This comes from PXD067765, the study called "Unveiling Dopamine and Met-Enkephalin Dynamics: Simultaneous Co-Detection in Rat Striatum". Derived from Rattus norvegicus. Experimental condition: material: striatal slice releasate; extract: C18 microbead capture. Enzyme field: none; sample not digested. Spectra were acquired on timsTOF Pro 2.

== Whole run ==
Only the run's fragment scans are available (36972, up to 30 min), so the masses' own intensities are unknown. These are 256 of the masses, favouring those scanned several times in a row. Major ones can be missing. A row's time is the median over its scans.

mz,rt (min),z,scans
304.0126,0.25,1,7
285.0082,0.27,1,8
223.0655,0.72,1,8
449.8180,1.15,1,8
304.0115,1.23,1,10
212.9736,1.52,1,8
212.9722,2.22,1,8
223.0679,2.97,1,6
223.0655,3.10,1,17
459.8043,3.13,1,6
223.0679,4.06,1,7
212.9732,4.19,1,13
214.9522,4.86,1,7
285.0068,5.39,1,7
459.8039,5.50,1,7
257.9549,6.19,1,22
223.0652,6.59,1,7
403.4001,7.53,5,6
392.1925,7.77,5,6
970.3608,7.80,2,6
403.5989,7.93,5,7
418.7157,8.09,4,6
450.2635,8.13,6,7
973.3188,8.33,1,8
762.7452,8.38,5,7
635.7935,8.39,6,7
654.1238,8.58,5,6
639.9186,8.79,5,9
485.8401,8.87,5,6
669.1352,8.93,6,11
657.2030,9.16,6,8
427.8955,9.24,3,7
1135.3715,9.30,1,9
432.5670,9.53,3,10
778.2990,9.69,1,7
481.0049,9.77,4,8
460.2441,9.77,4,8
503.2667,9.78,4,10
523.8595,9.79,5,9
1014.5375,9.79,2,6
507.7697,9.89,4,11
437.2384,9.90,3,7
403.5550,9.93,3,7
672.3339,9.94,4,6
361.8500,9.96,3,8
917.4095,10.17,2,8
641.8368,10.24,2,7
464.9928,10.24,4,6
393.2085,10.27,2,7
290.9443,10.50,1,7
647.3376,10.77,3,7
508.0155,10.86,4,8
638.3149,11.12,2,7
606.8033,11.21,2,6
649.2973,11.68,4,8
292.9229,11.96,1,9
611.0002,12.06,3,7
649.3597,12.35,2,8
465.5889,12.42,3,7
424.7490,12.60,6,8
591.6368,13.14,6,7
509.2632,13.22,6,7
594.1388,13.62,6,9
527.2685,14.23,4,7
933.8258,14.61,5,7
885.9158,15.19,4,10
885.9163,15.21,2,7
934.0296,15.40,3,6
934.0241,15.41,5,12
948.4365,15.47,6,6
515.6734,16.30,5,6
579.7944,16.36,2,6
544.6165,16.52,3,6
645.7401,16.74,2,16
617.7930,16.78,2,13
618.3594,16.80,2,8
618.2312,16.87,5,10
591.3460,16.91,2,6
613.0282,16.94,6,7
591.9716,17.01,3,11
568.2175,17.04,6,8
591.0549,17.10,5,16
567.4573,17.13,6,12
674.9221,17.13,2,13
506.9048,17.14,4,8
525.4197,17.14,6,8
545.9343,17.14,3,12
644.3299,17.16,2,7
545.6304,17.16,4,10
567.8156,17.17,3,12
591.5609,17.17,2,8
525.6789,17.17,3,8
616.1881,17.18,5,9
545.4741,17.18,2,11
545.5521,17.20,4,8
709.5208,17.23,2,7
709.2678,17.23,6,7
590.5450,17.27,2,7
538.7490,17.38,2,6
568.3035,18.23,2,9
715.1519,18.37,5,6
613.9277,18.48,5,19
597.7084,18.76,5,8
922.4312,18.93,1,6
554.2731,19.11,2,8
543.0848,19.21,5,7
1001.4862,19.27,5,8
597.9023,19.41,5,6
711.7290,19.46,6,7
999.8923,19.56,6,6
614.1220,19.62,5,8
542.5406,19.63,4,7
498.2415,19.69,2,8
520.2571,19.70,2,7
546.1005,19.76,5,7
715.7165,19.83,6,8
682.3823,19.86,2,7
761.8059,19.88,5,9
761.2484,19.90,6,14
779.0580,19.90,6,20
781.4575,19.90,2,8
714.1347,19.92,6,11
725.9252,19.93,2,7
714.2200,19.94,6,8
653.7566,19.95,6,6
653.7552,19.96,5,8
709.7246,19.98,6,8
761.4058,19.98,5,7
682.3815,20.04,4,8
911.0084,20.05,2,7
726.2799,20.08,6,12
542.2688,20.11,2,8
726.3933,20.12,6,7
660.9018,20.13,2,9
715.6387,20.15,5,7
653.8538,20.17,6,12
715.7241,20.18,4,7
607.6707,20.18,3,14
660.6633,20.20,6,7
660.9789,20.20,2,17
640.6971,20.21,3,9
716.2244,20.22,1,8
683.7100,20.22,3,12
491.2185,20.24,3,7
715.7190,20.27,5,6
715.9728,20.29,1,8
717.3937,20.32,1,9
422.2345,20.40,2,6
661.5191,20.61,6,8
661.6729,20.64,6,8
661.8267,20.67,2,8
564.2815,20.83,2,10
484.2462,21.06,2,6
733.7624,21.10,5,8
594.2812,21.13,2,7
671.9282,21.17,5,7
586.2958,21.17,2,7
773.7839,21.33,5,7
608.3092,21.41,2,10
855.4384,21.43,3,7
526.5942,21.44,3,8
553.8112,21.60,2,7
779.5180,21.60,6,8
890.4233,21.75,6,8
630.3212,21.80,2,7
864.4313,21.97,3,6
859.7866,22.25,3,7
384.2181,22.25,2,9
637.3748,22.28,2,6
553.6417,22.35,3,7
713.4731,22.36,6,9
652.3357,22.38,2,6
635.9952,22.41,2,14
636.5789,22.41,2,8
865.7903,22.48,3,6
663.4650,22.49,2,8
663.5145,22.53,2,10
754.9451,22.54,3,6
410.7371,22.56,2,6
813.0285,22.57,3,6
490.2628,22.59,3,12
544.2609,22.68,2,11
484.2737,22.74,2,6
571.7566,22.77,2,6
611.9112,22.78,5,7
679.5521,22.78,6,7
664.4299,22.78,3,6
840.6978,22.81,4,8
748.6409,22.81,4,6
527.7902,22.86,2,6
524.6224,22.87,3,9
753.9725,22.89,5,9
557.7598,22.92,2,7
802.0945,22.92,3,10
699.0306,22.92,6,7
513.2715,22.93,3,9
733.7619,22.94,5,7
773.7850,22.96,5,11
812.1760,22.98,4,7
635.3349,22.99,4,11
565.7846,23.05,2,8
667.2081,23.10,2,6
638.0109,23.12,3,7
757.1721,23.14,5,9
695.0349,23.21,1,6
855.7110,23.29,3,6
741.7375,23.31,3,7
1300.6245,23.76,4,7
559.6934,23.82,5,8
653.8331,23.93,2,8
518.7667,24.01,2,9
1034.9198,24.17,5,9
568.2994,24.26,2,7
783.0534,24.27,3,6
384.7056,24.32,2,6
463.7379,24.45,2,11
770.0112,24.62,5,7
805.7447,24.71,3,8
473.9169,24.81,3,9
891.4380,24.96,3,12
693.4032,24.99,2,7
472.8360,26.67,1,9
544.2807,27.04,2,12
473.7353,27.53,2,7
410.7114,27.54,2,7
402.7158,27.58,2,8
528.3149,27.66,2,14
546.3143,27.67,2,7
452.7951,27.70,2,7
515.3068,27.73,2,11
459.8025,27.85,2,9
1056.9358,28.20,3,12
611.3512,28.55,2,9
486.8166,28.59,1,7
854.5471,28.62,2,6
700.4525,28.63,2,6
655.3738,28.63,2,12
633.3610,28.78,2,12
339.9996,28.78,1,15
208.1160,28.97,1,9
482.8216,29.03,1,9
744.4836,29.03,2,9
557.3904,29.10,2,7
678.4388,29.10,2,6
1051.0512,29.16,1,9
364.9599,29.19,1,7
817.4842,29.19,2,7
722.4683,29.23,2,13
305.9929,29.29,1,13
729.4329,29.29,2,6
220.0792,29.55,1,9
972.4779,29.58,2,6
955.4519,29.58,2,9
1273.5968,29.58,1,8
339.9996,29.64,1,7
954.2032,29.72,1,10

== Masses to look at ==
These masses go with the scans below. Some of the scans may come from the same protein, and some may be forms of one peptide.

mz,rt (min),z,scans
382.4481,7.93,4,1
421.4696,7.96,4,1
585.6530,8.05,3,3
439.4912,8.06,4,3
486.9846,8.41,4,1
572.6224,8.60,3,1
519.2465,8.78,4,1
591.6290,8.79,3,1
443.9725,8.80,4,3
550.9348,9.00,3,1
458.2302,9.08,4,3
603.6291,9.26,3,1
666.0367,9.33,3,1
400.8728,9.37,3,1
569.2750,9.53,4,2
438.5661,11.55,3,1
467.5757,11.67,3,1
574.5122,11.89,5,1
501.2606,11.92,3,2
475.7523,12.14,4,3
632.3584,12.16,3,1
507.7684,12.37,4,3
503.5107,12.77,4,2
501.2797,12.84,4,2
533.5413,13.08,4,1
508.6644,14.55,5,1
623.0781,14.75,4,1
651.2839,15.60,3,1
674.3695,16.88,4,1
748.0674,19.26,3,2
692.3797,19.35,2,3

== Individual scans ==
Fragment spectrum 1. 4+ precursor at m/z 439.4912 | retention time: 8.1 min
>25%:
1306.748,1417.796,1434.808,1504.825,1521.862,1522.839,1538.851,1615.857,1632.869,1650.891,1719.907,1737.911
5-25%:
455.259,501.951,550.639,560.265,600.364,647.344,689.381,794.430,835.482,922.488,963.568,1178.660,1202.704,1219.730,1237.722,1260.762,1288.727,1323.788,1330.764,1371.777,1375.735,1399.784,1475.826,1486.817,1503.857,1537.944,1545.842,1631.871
Match: SQFRKFQKKKAGSQS
Match confidence: 0.99
Next best: -
Peaks accounted for:
- b14+++, 550.639
- y6-NH3, 560.265
- b5, 647.344
- b11++, 689.381
- b6, 794.430
- b7, 922.488
- b9, 1178.660
- b10-H2O, 1288.727
- b10, 1306.748
- y12-NH3, 1375.735
- b12-NH3, 1417.796
- b12, 1434.808
- b13-H2O, 1503.857
- b13-NH3, 1504.825
- b13, 1521.862
- y13-NH3, 1522.839
- b14-H2O, 1631.871
- b14-NH3, 1632.869
- y14-NH3, 1650.891

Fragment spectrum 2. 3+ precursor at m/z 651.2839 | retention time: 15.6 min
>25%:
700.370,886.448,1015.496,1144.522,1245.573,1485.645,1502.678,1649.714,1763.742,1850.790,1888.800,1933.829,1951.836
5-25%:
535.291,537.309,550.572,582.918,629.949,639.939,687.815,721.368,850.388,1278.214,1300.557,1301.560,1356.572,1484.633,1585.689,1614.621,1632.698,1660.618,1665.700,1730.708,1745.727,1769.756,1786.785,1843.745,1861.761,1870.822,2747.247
Match: TSNM[+15.9949]QETEEWYRSKF
Match confidence: 0.99
Next best: -
Peaks accounted for:
- int. YRSK, 535.291
- y4, 537.309
- y12+++, 550.572
- precursor-CH4SO+++, 629.949
- y10++, 687.815
- y5, 700.370
- y6, 886.448
- y7, 1015.496
- y8, 1144.522
- y9, 1245.573
- y11-NH3, 1485.645
- y11, 1502.678
- y12-NH3, 1632.698
- y12, 1649.714
- y13-H2O, 1745.727
- y13, 1763.742
- b14-NH3, 1769.756
- y14-CH4SO, 1786.785
- y14, 1850.790
- precursor, 1951.836

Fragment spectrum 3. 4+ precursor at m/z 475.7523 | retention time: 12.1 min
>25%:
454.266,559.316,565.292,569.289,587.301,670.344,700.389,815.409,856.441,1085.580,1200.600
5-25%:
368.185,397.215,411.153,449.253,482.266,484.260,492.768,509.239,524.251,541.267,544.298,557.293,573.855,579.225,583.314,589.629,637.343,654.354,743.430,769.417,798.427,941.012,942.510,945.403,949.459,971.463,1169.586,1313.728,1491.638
Match: IRETSLDTKSVSEGHLK
Match confidence: 0.99
Next best: -
Peaks accounted for:
- int. SEGH, 411.153
- y4, 454.266
- b4-H2O, 482.266
- y9-NH3++, 484.260
- y9++, 492.768
- b10-H2O++, 557.293
- a5, 559.316
- y5-H2O, 565.292
- b5-H2O, 569.289
- y5, 583.314
- b5, 587.301
- y6, 670.344
- b6, 700.389
- y7, 769.417
- b7, 815.409
- y8, 856.441
- y10, 1085.580
- y11, 1200.600
- y12, 1313.728

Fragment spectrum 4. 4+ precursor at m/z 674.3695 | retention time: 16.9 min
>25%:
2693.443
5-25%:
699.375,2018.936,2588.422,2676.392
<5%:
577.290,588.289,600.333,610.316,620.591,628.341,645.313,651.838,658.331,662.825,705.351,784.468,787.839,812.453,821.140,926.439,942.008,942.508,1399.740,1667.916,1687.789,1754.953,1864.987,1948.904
Match: TERAAVAIQSQFRKFQKKKAGSQS
Match confidence: 0.90
Next best: -
Peaks accounted for:
- y6, 577.290
- a6, 600.333
- b6-H2O, 610.316
- b6, 628.341
- b12++, 651.838
- b7, 699.375
- a8, 784.468
- b8, 812.453
- y16++, 942.008
- y14, 1667.916
- y15, 1754.953
- y16-H2O, 1864.987

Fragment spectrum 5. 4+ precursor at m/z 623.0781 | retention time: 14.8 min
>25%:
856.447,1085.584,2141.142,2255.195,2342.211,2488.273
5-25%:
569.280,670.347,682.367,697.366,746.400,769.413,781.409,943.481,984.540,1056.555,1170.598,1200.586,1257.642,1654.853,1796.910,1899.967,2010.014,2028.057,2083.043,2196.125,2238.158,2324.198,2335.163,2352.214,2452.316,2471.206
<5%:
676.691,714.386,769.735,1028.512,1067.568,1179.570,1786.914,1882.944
Compared with scan 3, the neutral mass is about 589.30 Da heavier. Recurring here: scan 3's y6, y7, y8 and y10.
Match: FSNLQIRETSLDTKSVSEGHLK
Match confidence: 0.99
Next best: -
Peaks accounted for:
- y6, 670.347
- y18+++, 676.691
- y19+++, 714.386
- y7, 769.413
- y21+++, 781.409
- y8, 856.447
- y9, 984.540
- y10-H2O, 1067.568
- y10, 1085.584
- y16, 1786.914
- y18, 2028.057
- y19, 2141.142
- y20-NH3, 2238.158
- y20, 2255.195
- y21-H2O, 2324.198
- y21, 2342.211

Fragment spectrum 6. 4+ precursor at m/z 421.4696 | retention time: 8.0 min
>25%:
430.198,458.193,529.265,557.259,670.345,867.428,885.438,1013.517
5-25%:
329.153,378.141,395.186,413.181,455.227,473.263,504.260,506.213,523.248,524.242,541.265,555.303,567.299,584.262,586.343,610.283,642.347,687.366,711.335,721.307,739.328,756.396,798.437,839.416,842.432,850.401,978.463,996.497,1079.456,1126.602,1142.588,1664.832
Match: RDGEVIKESKQEHK
Match confidence: 0.99
Next best: -
Peaks accounted for:
- b3, 329.153
- a4, 430.198
- b8-H2O++, 455.227
- b4, 458.193
- int. KESK, 473.263
- y4-H2O, 523.248
- y4-NH3, 524.242
- a5, 529.265
- y4, 541.265
- y9-NH3++, 555.303
- b5, 557.259
- a6, 642.347
- b6, 670.345
- y6, 756.396
- b7, 798.437
- y7-H2O, 867.428
- y7, 885.438
- b9-H2O, 996.497
- y8, 1013.517
- y9, 1126.602
- b10, 1142.588

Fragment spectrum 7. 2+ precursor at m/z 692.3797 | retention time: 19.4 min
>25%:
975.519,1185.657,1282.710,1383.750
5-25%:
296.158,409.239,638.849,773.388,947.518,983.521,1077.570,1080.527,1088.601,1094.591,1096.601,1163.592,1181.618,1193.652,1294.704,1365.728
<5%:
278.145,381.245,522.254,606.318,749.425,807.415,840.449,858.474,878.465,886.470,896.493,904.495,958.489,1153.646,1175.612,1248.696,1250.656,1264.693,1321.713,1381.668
Match: TPPLPARVDFSLA
Match confidence: 0.99
Next best: -
Peaks accounted for:
- b3-H2O, 278.145
- b3, 296.158
- a4, 381.245
- b4, 409.239
- b12-H2O++, 638.849
- y8, 878.465
- b9, 947.518
- y9-NH3, 958.489
- y9, 975.519
- b10-NH3, 1077.570
- y10, 1088.601
- b10, 1094.591
- b11, 1181.618
- y11, 1185.657
- y12-H2O, 1264.693
- y12, 1282.710
- b12, 1294.704
- precursor, 1383.750

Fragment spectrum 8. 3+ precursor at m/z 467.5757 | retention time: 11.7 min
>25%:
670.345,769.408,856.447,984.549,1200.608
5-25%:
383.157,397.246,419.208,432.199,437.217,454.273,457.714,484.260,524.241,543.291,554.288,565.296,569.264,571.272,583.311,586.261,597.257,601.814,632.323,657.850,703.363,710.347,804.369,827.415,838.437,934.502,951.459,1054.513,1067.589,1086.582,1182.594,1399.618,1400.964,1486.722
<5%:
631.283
Compared with scan 3, the neutral mass is about 499.27 Da lighter. Recurring here: scan 3's y4, y5, y6, y7, y8 and y11.
Match: SLDTKSVSEGHLK
Match confidence: 0.99
Next best: -
Peaks accounted for:
- y3, 397.246
- int. DTKS, 432.199
- int. EGHL, 437.217
- y4, 454.273
- y9-NH3++, 484.260
- y10++, 543.291
- y5-H2O, 565.296
- b11++, 571.272
- y5, 583.311
- b6, 632.323
- y6, 670.345
- y7, 769.408
- y8-H2O, 838.437
- y8, 856.447
- y9, 984.549
- y10-H2O, 1067.589
- y11-H2O, 1182.594
- y11, 1200.608

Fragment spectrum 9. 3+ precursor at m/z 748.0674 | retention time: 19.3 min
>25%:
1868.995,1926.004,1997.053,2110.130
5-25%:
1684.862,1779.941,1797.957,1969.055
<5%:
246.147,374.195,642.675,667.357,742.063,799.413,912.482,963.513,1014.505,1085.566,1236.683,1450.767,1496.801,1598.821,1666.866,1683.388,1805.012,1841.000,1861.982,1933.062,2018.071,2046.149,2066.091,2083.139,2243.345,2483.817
Match: LSRM[+15.9949]TPPLPARVDFSLAGALN
Match confidence: 0.99
Next best: -
Peaks accounted for:
- y2, 246.147
- y4, 374.195
- precursor-H2O+++, 742.063
- b7, 799.413
- b8, 912.482
- b18++, 963.513
- b11, 1236.683
- b13, 1450.767
- b15-H2O, 1666.866
- b15, 1684.862
- b16-H2O, 1779.941
- b16, 1797.957
- b17-CH4SO, 1805.012
- a17, 1841.000
- b17, 1868.995
- b18, 1926.004
- b19-CH4SO, 1933.062
- a19, 1969.055
- b19, 1997.053
- b20-CH4SO, 2046.149
- b20, 2110.130

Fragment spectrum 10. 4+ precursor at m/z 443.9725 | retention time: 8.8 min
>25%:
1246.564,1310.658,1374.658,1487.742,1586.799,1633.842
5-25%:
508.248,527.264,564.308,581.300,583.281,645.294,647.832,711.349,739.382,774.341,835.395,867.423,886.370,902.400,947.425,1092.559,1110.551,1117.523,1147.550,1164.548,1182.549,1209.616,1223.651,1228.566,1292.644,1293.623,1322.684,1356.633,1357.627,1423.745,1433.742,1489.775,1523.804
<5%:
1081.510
Match: GEVIKESKQEHKDVM[+15.9949]
Match confidence: 0.99
Next best: -
Peaks accounted for:
- y5-CH4SO, 581.300
- y5, 645.294
- y6, 774.341
- y7, 902.400
- y9, 1117.523
- y10-H2O, 1228.566
- y10, 1246.564
- y11-CH4SO, 1310.658
- y11-H2O, 1356.633
- y11-NH3, 1357.627
- y11, 1374.658
- y12-CH4SO, 1423.745
- y12, 1487.742
- y13, 1586.799

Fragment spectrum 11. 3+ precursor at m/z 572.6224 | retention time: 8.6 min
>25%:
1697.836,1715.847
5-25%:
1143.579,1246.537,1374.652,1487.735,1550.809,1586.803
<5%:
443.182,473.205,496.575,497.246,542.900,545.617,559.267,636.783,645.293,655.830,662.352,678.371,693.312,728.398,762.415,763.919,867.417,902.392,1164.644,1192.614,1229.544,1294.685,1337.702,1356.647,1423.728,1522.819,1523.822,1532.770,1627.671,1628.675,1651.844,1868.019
Against scan 10, this peptide measures about 57.02 Da lighter. Shared peaks include that scan's y5, y7, y11, y12 and y13.
Match: EVIKESKQEHKDVM[+15.9949]
Match confidence: 0.99
Next best: -
Peaks accounted for:
- y7-NH3++, 443.182
- y9++, 559.267
- y5, 645.293
- y7, 902.392
- y10-NH3, 1229.544
- y11-H2O, 1356.647
- y11, 1374.652
- y12-CH4SO, 1423.728
- y12, 1487.735
- a13, 1522.819
- a13 isotope, 1523.822
- b13-H2O, 1532.770
- b13, 1550.809
- y13, 1586.803
- precursor, 1715.847

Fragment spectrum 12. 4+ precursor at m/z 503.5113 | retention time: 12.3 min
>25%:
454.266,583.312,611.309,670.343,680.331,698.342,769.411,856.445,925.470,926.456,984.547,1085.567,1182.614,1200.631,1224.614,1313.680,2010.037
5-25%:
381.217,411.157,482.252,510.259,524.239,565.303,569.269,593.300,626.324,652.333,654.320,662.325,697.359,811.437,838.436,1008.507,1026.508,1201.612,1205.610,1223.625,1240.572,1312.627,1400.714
Against scan 3, the neutral mass is about 111.04 Da heavier. Recurring here: scan 3's y4, y5, y6, y7, y8 and y10. Moved by the same mass: scan 3's b5 to 698.342 (b6 here), b6 to 811.437 (b7 here), b7 to 926.456 (b8 here).
Match: [-17.0265]-QIRETSLDTKSVSEGHLK
Match confidence: 0.99
Next best: -
Peaks accounted for:
- b3, 381.217
- int. SEGH, 411.157
- y4, 454.266
- b4, 510.259
- y5-H2O, 565.303
- b10-H2O++, 569.269
- y5, 583.312
- b5-H2O, 593.300
- b5, 611.309
- y6-H2O, 652.333
- b12-H2O++, 662.325
- y6, 670.343
- b6-H2O, 680.331
- b6, 698.342
- y7, 769.411
- b7, 811.437
- y8-H2O, 838.436
- y8, 856.445
- b8, 926.456
- y9, 984.547
- y10, 1085.567
- y11-H2O, 1182.614
- y11, 1200.631
- b11-H2O, 1224.614
- y12, 1313.680
- y13, 1400.714

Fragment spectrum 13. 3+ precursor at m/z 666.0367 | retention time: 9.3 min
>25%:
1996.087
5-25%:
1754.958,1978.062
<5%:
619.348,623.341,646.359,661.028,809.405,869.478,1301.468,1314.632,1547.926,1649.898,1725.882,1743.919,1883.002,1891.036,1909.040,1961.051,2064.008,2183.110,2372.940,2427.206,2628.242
Match: IQSQFRKFQKKKAGSQS
Match confidence: 0.90
Next best: -
Peaks accounted for:
- b10++, 646.359
- y15-NH3++, 869.478
- b12, 1547.926
- y14-H2O, 1649.898
- y15, 1754.958
- y16, 1883.002
- b16, 1891.036
- precursor, 1996.087

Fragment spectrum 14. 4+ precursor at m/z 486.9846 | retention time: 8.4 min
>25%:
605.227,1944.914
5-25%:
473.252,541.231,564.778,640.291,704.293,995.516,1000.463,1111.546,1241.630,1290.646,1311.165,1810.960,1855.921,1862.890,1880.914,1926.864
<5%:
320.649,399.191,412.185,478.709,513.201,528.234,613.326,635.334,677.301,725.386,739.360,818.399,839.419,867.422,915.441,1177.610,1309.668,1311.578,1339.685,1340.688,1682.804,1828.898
Match: M[+15.9949]RDGEVIKESKQEHKD
Match confidence: 0.90
Next best: -
Peaks accounted for:
- y3, 399.191
- b4-CH4SO, 412.185
- y4, 528.234
- b5-CH4SO, 541.231
- y9++, 564.778
- b5, 605.227
- b6-CH4SO, 640.291
- b6, 704.293
- y8, 1000.463
- y10, 1241.630
- y11, 1340.688
- precursor, 1944.914

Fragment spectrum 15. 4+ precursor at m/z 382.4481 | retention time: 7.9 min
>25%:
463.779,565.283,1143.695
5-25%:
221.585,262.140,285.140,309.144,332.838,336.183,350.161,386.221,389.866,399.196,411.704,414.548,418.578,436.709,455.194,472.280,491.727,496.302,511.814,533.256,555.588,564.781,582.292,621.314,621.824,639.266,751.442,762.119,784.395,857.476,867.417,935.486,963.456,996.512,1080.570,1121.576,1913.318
Match: GEVIKESKQEHKD
Match confidence: 0.90
Next best: -
Peaks accounted for:
- y2, 262.140
- y3, 399.196
- y10+++, 414.548
- y8-H2O++, 491.727
- b10++, 564.781
- y10++, 621.314
- y5-NH3, 639.266
- y6, 784.395

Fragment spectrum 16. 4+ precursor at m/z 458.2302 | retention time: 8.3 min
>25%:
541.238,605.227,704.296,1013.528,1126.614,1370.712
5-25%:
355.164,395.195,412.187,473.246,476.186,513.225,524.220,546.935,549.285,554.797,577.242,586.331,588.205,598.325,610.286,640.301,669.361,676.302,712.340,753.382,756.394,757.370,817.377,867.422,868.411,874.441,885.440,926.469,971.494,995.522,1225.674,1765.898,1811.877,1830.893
Against scan 14, the neutral mass is about 115.02 Da lighter. The peaks in common include that scan's b5 and b6. Moved by the same mass: scan 14's y8 to 885.440 (y7 here), y10 to 1126.614 (y9 here), y11 to 1225.674 (y10 here).
Match: M[+15.9949]RDGEVIKESKQEHK
Match confidence: 0.99
Next best: -
Peaks accounted for:
- b3-CH4SO, 355.164
- y3-H2O, 395.195
- b4-CH4SO, 412.187
- b8++, 473.246
- b4, 476.186
- b5-CH4SO, 541.238
- y9-H2O++, 554.797
- a5, 577.242
- b5-NH3, 588.205
- b5, 605.227
- b6-CH4SO, 640.301
- y5, 669.361
- a6, 676.302
- b6, 704.296
- b7-CH4SO, 753.382
- y6, 756.394
- b7, 817.377
- y7-H2O, 867.422
- y7-NH3, 868.411
- y7, 885.440
- y8-H2O, 995.522
- y8, 1013.528
- y9, 1126.614
- y10, 1225.674

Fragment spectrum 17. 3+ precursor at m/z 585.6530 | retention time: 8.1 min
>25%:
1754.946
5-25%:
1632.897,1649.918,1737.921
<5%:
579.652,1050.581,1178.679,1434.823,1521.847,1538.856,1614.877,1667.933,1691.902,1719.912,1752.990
The same neutral mass as scan 1, at another charge and at about the same time. Shared peaks include that scan's b9, b12 and b13.
Match: SQFRKFQKKKAGSQS
Match confidence: 0.90
Next best: -
Peaks accounted for:
- precursor-H2O+++, 579.652
- b8, 1050.581
- b9, 1178.679
- b12, 1434.823
- b13, 1521.847
- b14-NH3, 1632.897
- b14, 1649.918
- y14, 1667.933
- precursor, 1754.946

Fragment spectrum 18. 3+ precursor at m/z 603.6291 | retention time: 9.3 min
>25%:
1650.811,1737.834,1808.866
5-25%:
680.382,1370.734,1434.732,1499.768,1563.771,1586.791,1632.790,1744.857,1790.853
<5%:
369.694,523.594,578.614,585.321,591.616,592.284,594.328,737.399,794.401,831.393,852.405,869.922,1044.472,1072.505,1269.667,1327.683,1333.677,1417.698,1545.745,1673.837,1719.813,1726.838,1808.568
Match: ASSETM[+15.9949]VRGHGPTRHLG
Match confidence: 0.90
Next best: -
Peaks accounted for:
- y11-NH3++, 585.321
- y6, 680.382
- y7, 737.399
- y12, 1333.677
- y13-CH4SO, 1370.734
- y13-NH3, 1417.698
- y13, 1434.732
- y14-CH4SO, 1499.768
- y14-H2O, 1545.745
- y14, 1563.771
- y15-CH4SO, 1586.791
- y15-H2O, 1632.790
- y15, 1650.811
- y16-CH4SO, 1673.837
- y16-H2O, 1719.813
- y16, 1737.834
- precursor, 1808.866

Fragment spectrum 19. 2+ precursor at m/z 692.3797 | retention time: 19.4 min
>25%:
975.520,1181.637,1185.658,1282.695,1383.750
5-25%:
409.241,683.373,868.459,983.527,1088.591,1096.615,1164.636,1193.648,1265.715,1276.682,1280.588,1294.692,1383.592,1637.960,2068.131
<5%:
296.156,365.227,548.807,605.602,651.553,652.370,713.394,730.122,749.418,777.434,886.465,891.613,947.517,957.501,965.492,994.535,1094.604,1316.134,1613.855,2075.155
The same precursor as scan 7 and at about the same time. The peaks in common include that scan's b9, b10, b11, b12, y9, y10, y11 and y12.
Match: TPPLPARVDFSLA
Match confidence: 0.99
Next best: -
Peaks accounted for:
- b3, 296.156
- b4, 409.241
- precursor-H2O++, 683.373
- b9, 947.517
- y9-H2O, 957.501
- y9, 975.520
- y10, 1088.591
- b10, 1094.604
- b11, 1181.637
- y11, 1185.658
- y12-NH3, 1265.715
- b12-H2O, 1276.682
- y12, 1282.695
- b12, 1294.692
- precursor, 1383.750

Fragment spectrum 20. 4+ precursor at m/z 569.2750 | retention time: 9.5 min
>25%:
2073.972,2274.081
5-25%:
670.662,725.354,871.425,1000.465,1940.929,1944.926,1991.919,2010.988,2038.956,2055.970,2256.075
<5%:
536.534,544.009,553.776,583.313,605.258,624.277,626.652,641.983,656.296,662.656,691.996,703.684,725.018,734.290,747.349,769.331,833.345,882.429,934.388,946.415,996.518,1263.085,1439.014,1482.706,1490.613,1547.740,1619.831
Match: TVEM[+15.9949]RDGEVIKESKQEHKD
Match confidence: 0.90
Next best: -
Peaks accounted for:
- y18++++, 544.009
- y5, 656.296
- y17+++, 691.996
- y18+++, 725.018
- y7, 871.425
- b8, 934.388
- y8, 1000.465
- y16, 1944.926
- y17-H2O, 2055.970
- y17, 2073.972
- precursor, 2274.081

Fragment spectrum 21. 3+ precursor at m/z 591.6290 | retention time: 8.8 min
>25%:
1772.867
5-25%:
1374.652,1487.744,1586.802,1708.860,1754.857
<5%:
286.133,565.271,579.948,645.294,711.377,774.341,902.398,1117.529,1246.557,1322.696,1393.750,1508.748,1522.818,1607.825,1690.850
The same neutral mass as scan 10, at another charge and at about the same time. The peaks in common include scan 10's y5, y6, y7, y9, y10, y11, y12 and y13.
Match: GEVIKESKQEHKDVM[+15.9949]
Match confidence: 0.99
Next best: -
Peaks accounted for:
- b3, 286.133
- y5, 645.294
- y6, 774.341
- y7, 902.398
- y9, 1117.529
- y10, 1246.557
- y11, 1374.652
- b12, 1393.750
- y12, 1487.744
- b13, 1508.748
- y13-CH4SO, 1522.818
- y13, 1586.802
- b14, 1607.825
- precursor, 1772.867

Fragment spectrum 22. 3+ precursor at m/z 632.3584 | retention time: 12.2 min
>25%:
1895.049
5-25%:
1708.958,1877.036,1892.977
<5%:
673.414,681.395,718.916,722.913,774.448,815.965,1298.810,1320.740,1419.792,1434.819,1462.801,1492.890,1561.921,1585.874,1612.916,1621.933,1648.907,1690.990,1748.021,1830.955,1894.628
Match: SVSEGHLKRNIVVKTVE
Match confidence: 0.99
Next best: -
Peaks accounted for:
- b14++, 774.448
- b15-H2O++, 815.965
- y11, 1298.810
- b12, 1320.740
- b13, 1419.792
- y13, 1492.890
- y14, 1621.933
- b15, 1648.907
- y15-H2O, 1690.990
- y15, 1708.958
- b16, 1748.021
- precursor, 1895.049

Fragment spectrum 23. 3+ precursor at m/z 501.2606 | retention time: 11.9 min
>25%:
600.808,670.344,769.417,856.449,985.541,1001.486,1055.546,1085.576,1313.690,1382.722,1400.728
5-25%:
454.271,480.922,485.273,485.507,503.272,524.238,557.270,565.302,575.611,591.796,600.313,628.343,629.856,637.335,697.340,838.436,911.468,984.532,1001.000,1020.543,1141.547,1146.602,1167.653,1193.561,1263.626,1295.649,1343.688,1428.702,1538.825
Relative to scan 8, this peptide measures about 101.05 Da heavier. Shared peaks include scan 8's y4, y6, y7, y8 and y9.
Match: TSLDTKSVSEGHLK
Match confidence: 0.99
Next best: -
Peaks accounted for:
- y4, 454.271
- y5-H2O, 565.302
- y11-H2O++, 591.796
- y11++, 600.808
- y6, 670.344
- y7, 769.417
- y8-H2O, 838.436
- y8, 856.449
- y9, 984.532
- y10, 1085.576
- y12, 1313.690
- y13-H2O, 1382.722
- y13, 1400.728

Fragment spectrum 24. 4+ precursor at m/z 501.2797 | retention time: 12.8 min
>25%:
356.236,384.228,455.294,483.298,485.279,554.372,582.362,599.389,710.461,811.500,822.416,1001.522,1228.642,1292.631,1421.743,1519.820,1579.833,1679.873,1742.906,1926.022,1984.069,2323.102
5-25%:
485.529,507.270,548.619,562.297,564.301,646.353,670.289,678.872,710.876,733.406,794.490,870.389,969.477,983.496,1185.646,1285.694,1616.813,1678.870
Match: RNIVVKTVEM[+15.9949]RDGEVIK
Match confidence: 0.90
Next best: -
Peaks accounted for:
- a3, 356.236
- b3, 384.228
- b4, 483.298
- precursor-CH4SO++++, 485.279
- precursor-CH4SO++++ isotope, 485.529
- y13+++, 507.270
- b14+++, 548.619
- a5, 554.372
- b5, 582.362
- y12-CH4SO++, 678.872
- b6, 710.461
- y12++, 710.876
- b7-NH3, 794.490
- b7, 811.500
- b14++, 822.416
- y11-CH4SO, 1228.642
- y11, 1292.631
- y13, 1519.820
- b14-CH4SO, 1579.833
- b15, 1742.906

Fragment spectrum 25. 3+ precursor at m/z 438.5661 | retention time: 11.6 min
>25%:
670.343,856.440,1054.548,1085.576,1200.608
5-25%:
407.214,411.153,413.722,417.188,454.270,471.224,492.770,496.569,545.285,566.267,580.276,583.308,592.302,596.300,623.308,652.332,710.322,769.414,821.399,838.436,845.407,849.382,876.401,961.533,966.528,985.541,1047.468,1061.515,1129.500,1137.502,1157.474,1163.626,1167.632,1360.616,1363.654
Relative to scan 8, the neutral mass is about 87.03 Da lighter. Shared peaks include scan 8's y4, y5, y6, y7, y8 and y11. Moved by the same mass: scan 8's b6 to 545.285 (b5 here).
Match: LDTKSVSEGHLK
Match confidence: 0.99
Next best: -
Peaks accounted for:
- int. SEGH, 411.153
- y4, 454.270
- y9++, 492.770
- b5, 545.285
- y5, 583.308
- y11-NH3++, 592.302
- y6-H2O, 652.332
- y6, 670.343
- y7, 769.414
- y8-H2O, 838.436
- y8, 856.440
- y9-H2O, 966.528
- y10, 1085.576
- y11, 1200.608

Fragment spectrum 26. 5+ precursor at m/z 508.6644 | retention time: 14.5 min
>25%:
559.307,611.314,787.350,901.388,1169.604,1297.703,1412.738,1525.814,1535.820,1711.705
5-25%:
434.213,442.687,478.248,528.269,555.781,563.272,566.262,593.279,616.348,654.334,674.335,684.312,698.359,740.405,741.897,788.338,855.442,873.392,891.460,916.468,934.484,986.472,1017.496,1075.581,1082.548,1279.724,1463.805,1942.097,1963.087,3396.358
Match: RQHSYDNILDKPREIDLSRPS
Match confidence: 0.99
Next best: -
Peaks accounted for:
- b7-NH3++, 442.687
- y9-NH3++, 528.269
- b9-NH3++, 555.781
- y5, 559.307
- int. PREID, 611.314
- y6, 674.335
- y12-NH3++, 698.359
- b6, 787.350
- a7, 873.392
- b7, 901.388
- y8, 916.468
- y16++, 934.484
- b18-NH3++, 1082.548
- y10, 1169.604
- y11-H2O, 1279.724
- y11, 1297.703
- y12, 1412.738
- y13, 1525.814

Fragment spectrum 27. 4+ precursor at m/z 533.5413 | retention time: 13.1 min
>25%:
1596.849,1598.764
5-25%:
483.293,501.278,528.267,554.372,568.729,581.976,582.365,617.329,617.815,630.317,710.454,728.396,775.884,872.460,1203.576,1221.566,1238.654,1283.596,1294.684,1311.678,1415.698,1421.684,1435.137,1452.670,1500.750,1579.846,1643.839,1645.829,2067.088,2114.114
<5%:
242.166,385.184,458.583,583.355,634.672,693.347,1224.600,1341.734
Against scan 24, the neutral mass is about 129.05 Da heavier. Shared peaks include that scan's b4, b5 and b6. Moved by the same mass: scan 24's y11 to 1421.684 (y12 here).
Match: RNIVVKTVEM[+15.9949]RDGEVIKE
Match confidence: 0.90
Next best: -
Peaks accounted for:
- b4, 483.293
- a5, 554.372
- b5, 582.365
- y5, 617.329
- b6, 710.454
- y10-H2O, 1203.576
- y10, 1221.566
- y12, 1421.684
- b14-CH4SO, 1579.846
- b14, 1643.839

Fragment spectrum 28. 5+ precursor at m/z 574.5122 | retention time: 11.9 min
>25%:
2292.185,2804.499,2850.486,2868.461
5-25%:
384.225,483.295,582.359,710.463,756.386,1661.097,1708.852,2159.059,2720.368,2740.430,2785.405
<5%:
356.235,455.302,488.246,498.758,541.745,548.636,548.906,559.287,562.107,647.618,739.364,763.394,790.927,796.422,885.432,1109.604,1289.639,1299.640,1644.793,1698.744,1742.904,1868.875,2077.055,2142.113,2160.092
Against scan 27, this peptide measures about 737.39 Da heavier. Recurring here: scan 27's b4, b5 and b6. Shifted by that mass: scan 27's y12 to 2159.059 (y18 here).
Match: RNIVVKTVEM[+15.9949]RDGEVIKESKQEHK
Match confidence: 0.90
Next best: -
Peaks accounted for:
- a3, 356.235
- b3, 384.225
- a4, 455.302
- b4, 483.295
- y8-NH3++, 498.758
- b14+++, 548.636
- b5, 582.359
- b6, 710.463
- y6-NH3, 739.364
- y6, 756.386
- y7, 885.432
- y9-NH3, 1109.604
- y22++, 1299.640
- b15, 1742.904
- y18, 2159.059
- y18 isotope, 2160.092

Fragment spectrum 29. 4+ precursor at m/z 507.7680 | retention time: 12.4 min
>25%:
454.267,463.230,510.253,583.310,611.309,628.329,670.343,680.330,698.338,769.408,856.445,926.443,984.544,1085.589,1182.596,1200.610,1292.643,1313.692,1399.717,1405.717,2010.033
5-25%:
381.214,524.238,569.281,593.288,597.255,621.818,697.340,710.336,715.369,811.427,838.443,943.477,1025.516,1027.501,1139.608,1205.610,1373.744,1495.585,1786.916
Compared with scan 12, the neutral mass is about 17.03 Da heavier. Recurring here: scan 12's y5, y6, y7, y8, y9, y10, y11 and y12. Shifted by that mass: scan 12's b5 to 628.329, b6 to 715.369, b8 to 943.477.
Match: QIRETSLDTKSVSEGHLK
Match confidence: 0.99
Next best: -
Peaks accounted for:
- b3-NH3, 381.214
- y4, 454.267
- b8-H2O++, 463.230
- b4-NH3, 510.253
- y5, 583.310
- b5-NH3, 611.309
- b11-NH3++, 621.818
- b5, 628.329
- y6, 670.343
- b6-H2O, 697.340
- b6-NH3, 698.338
- b6, 715.369
- y7, 769.408
- b7-NH3, 811.427
- y8-H2O, 838.443
- y8, 856.445
- b8-NH3, 926.443
- b8, 943.477
- y9, 984.544
- b9-NH3, 1027.501
- y10, 1085.589
- y11-H2O, 1182.596
- y11, 1200.610
- y12, 1313.692
- y16, 1786.916

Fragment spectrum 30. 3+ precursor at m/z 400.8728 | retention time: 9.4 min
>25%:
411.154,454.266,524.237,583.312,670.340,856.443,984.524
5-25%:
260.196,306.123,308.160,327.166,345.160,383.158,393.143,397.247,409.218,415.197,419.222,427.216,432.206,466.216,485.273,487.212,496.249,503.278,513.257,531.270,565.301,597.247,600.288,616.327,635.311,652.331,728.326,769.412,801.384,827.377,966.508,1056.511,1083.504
Compared with scan 25, this peptide measures about 113.08 Da lighter. Shared peaks include scan 25's y4, y5, y6, y7 and y8. Shifted by that mass: that scan's b5 to 432.206 (b4 here).
Match: DTKSVSEGHLK
Match confidence: 0.99
Next best: -
Peaks accounted for:
- y2, 260.196
- b3-H2O, 327.166
- b3, 345.160
- y3, 397.247
- int. SEGH, 411.154
- b4, 432.206
- y4, 454.266
- a5, 503.278
- b5-H2O, 513.257
- b5, 531.270
- y5-H2O, 565.301
- y5, 583.312
- b6-H2O, 600.288
- y6-H2O, 652.331
- y6, 670.340
- y7, 769.412
- y8, 856.443
- y9-H2O, 966.508
- y9, 984.524

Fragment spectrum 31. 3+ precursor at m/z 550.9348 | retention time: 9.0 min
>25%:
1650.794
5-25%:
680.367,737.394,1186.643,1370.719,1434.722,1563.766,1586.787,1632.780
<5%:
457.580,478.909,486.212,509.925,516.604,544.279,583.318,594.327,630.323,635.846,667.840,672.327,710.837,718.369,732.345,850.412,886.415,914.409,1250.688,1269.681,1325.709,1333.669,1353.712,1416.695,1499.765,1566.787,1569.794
Relative to scan 18, the neutral mass is about 158.08 Da lighter. Recurring here: scan 18's y6, y7, y12, y13 and y14.
Match: SETM[+15.9949]VRGHGPTRHLG
Match confidence: 0.99
Next best: -
Peaks accounted for:
- y13+++, 478.909
- b9++, 486.212
- y10++, 544.279
- y5, 583.318
- y6, 680.367
- y7, 737.394
- b8-CH4SO, 850.412
- a8, 886.415
- b8, 914.409
- y11, 1186.643
- y12-CH4SO, 1269.681
- y12, 1333.669
- y13-CH4SO, 1370.719
- y13-H2O, 1416.695
- y13, 1434.722
- y14-CH4SO, 1499.765
- y14, 1563.766
- precursor, 1650.794

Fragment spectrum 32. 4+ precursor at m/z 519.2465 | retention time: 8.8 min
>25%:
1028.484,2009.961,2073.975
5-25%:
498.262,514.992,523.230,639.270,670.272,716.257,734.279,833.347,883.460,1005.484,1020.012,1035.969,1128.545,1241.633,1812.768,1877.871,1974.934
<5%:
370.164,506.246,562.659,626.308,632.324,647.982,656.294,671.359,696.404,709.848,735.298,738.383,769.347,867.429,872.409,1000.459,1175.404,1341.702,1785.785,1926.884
Relative to scan 14, the neutral mass is about 129.05 Da heavier. The peaks in common include scan 14's y8 and y10. Moved by the same mass: that scan's b5 to 734.279 (b6 here), b6 to 833.347 (b7 here).
Match: EM[+15.9949]RDGEVIKESKQEHKD
Match confidence: 0.90
Next best: -
Peaks accounted for:
- precursor-NH3++++, 514.992
- y5-NH3, 639.270
- y5, 656.294
- b6-CH4SO, 670.272
- b12++, 709.848
- b6-H2O, 716.257
- b6, 734.279
- b7-CH4SO, 769.347
- b7, 833.347
- y8, 1000.459
- y9, 1128.545
- y10, 1241.633
- y16-H2O, 1926.884
- precursor, 2073.975

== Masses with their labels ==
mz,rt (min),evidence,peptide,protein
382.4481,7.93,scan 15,GEVIKESKQEHKD,Gfap
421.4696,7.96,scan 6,RDGEVIKESKQEHK,Gfap
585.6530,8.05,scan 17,SQFRKFQKKKAGSQS,Pcp4
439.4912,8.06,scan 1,SQFRKFQKKKAGSQS,Pcp4
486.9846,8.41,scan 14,M[+15.9949]RDGEVIKESKQEHKD,Gfap
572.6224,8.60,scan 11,EVIKESKQEHKDVM[+15.9949],Gfap
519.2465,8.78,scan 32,EM[+15.9949]RDGEVIKESKQEHKD,Gfap
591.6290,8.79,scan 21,GEVIKESKQEHKDVM[+15.9949],Gfap
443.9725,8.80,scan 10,GEVIKESKQEHKDVM[+15.9949],Gfap
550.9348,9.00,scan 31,SETM[+15.9949]VRGHGPTRHLG,Gfap
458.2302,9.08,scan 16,M[+15.9949]RDGEVIKESKQEHK,Gfap
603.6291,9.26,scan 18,ASSETM[+15.9949]VRGHGPTRHLG,Gfap
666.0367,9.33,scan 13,IQSQFRKFQKKKAGSQS,Pcp4
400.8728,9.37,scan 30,DTKSVSEGHLK,Gfap
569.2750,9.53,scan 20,TVEM[+15.9949]RDGEVIKESKQEHKD,Gfap
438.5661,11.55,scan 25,LDTKSVSEGHLK,Gfap
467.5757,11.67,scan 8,SLDTKSVSEGHLK,Gfap
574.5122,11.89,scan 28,RNIVVKTVEM[+15.9949]RDGEVIKESKQEHK,Gfap
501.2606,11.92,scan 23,TSLDTKSVSEGHLK,Gfap
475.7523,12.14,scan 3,IRETSLDTKSVSEGHLK,Gfap
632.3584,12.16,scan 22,SVSEGHLKRNIVVKTVE,Gfap
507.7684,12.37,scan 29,QIRETSLDTKSVSEGHLK,Gfap
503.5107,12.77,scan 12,[-17.0265]-QIRETSLDTKSVSEGHLK,Gfap
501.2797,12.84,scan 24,RNIVVKTVEM[+15.9949]RDGEVIK,Gfap
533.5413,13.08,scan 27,RNIVVKTVEM[+15.9949]RDGEVIKE,Gfap
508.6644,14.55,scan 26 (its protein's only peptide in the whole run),RQHSYDNILDKPREIDLSRPS,Grin2a (rests on one peptide)
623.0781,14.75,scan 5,FSNLQIRETSLDTKSVSEGHLK,Gfap
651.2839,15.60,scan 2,TSNM[+15.9949]QETEEWYRSKF,Gfap
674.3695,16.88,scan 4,TERAAVAIQSQFRKFQKKKAGSQS,Pcp4
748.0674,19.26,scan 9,LSRM[+15.9949]TPPLPARVDFSLAGALN,Gfap
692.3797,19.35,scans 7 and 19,TPPLPARVDFSLA,Gfap

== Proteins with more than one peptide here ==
- Scans 1, 4, 13 and 17: 3 peptides of Calmodulin regulator protein PCP4 (Pcp4, P63055). These scans cover residues 39-62 of its 62 residues.
- Scans 2, 3, 5, 6, 7, 8, 9, 10, 11, 12, 14, 15, 16, 18, 19, 20, 21, 22, 23, 24, 25, 27, 28, 29, 30, 31 and 32: 24 peptides of Glial fibrillary acidic protein (Gfap, P47819). These scans cover residues 14-30, 37-57, 245-259 and 382-430 of its 430 residues.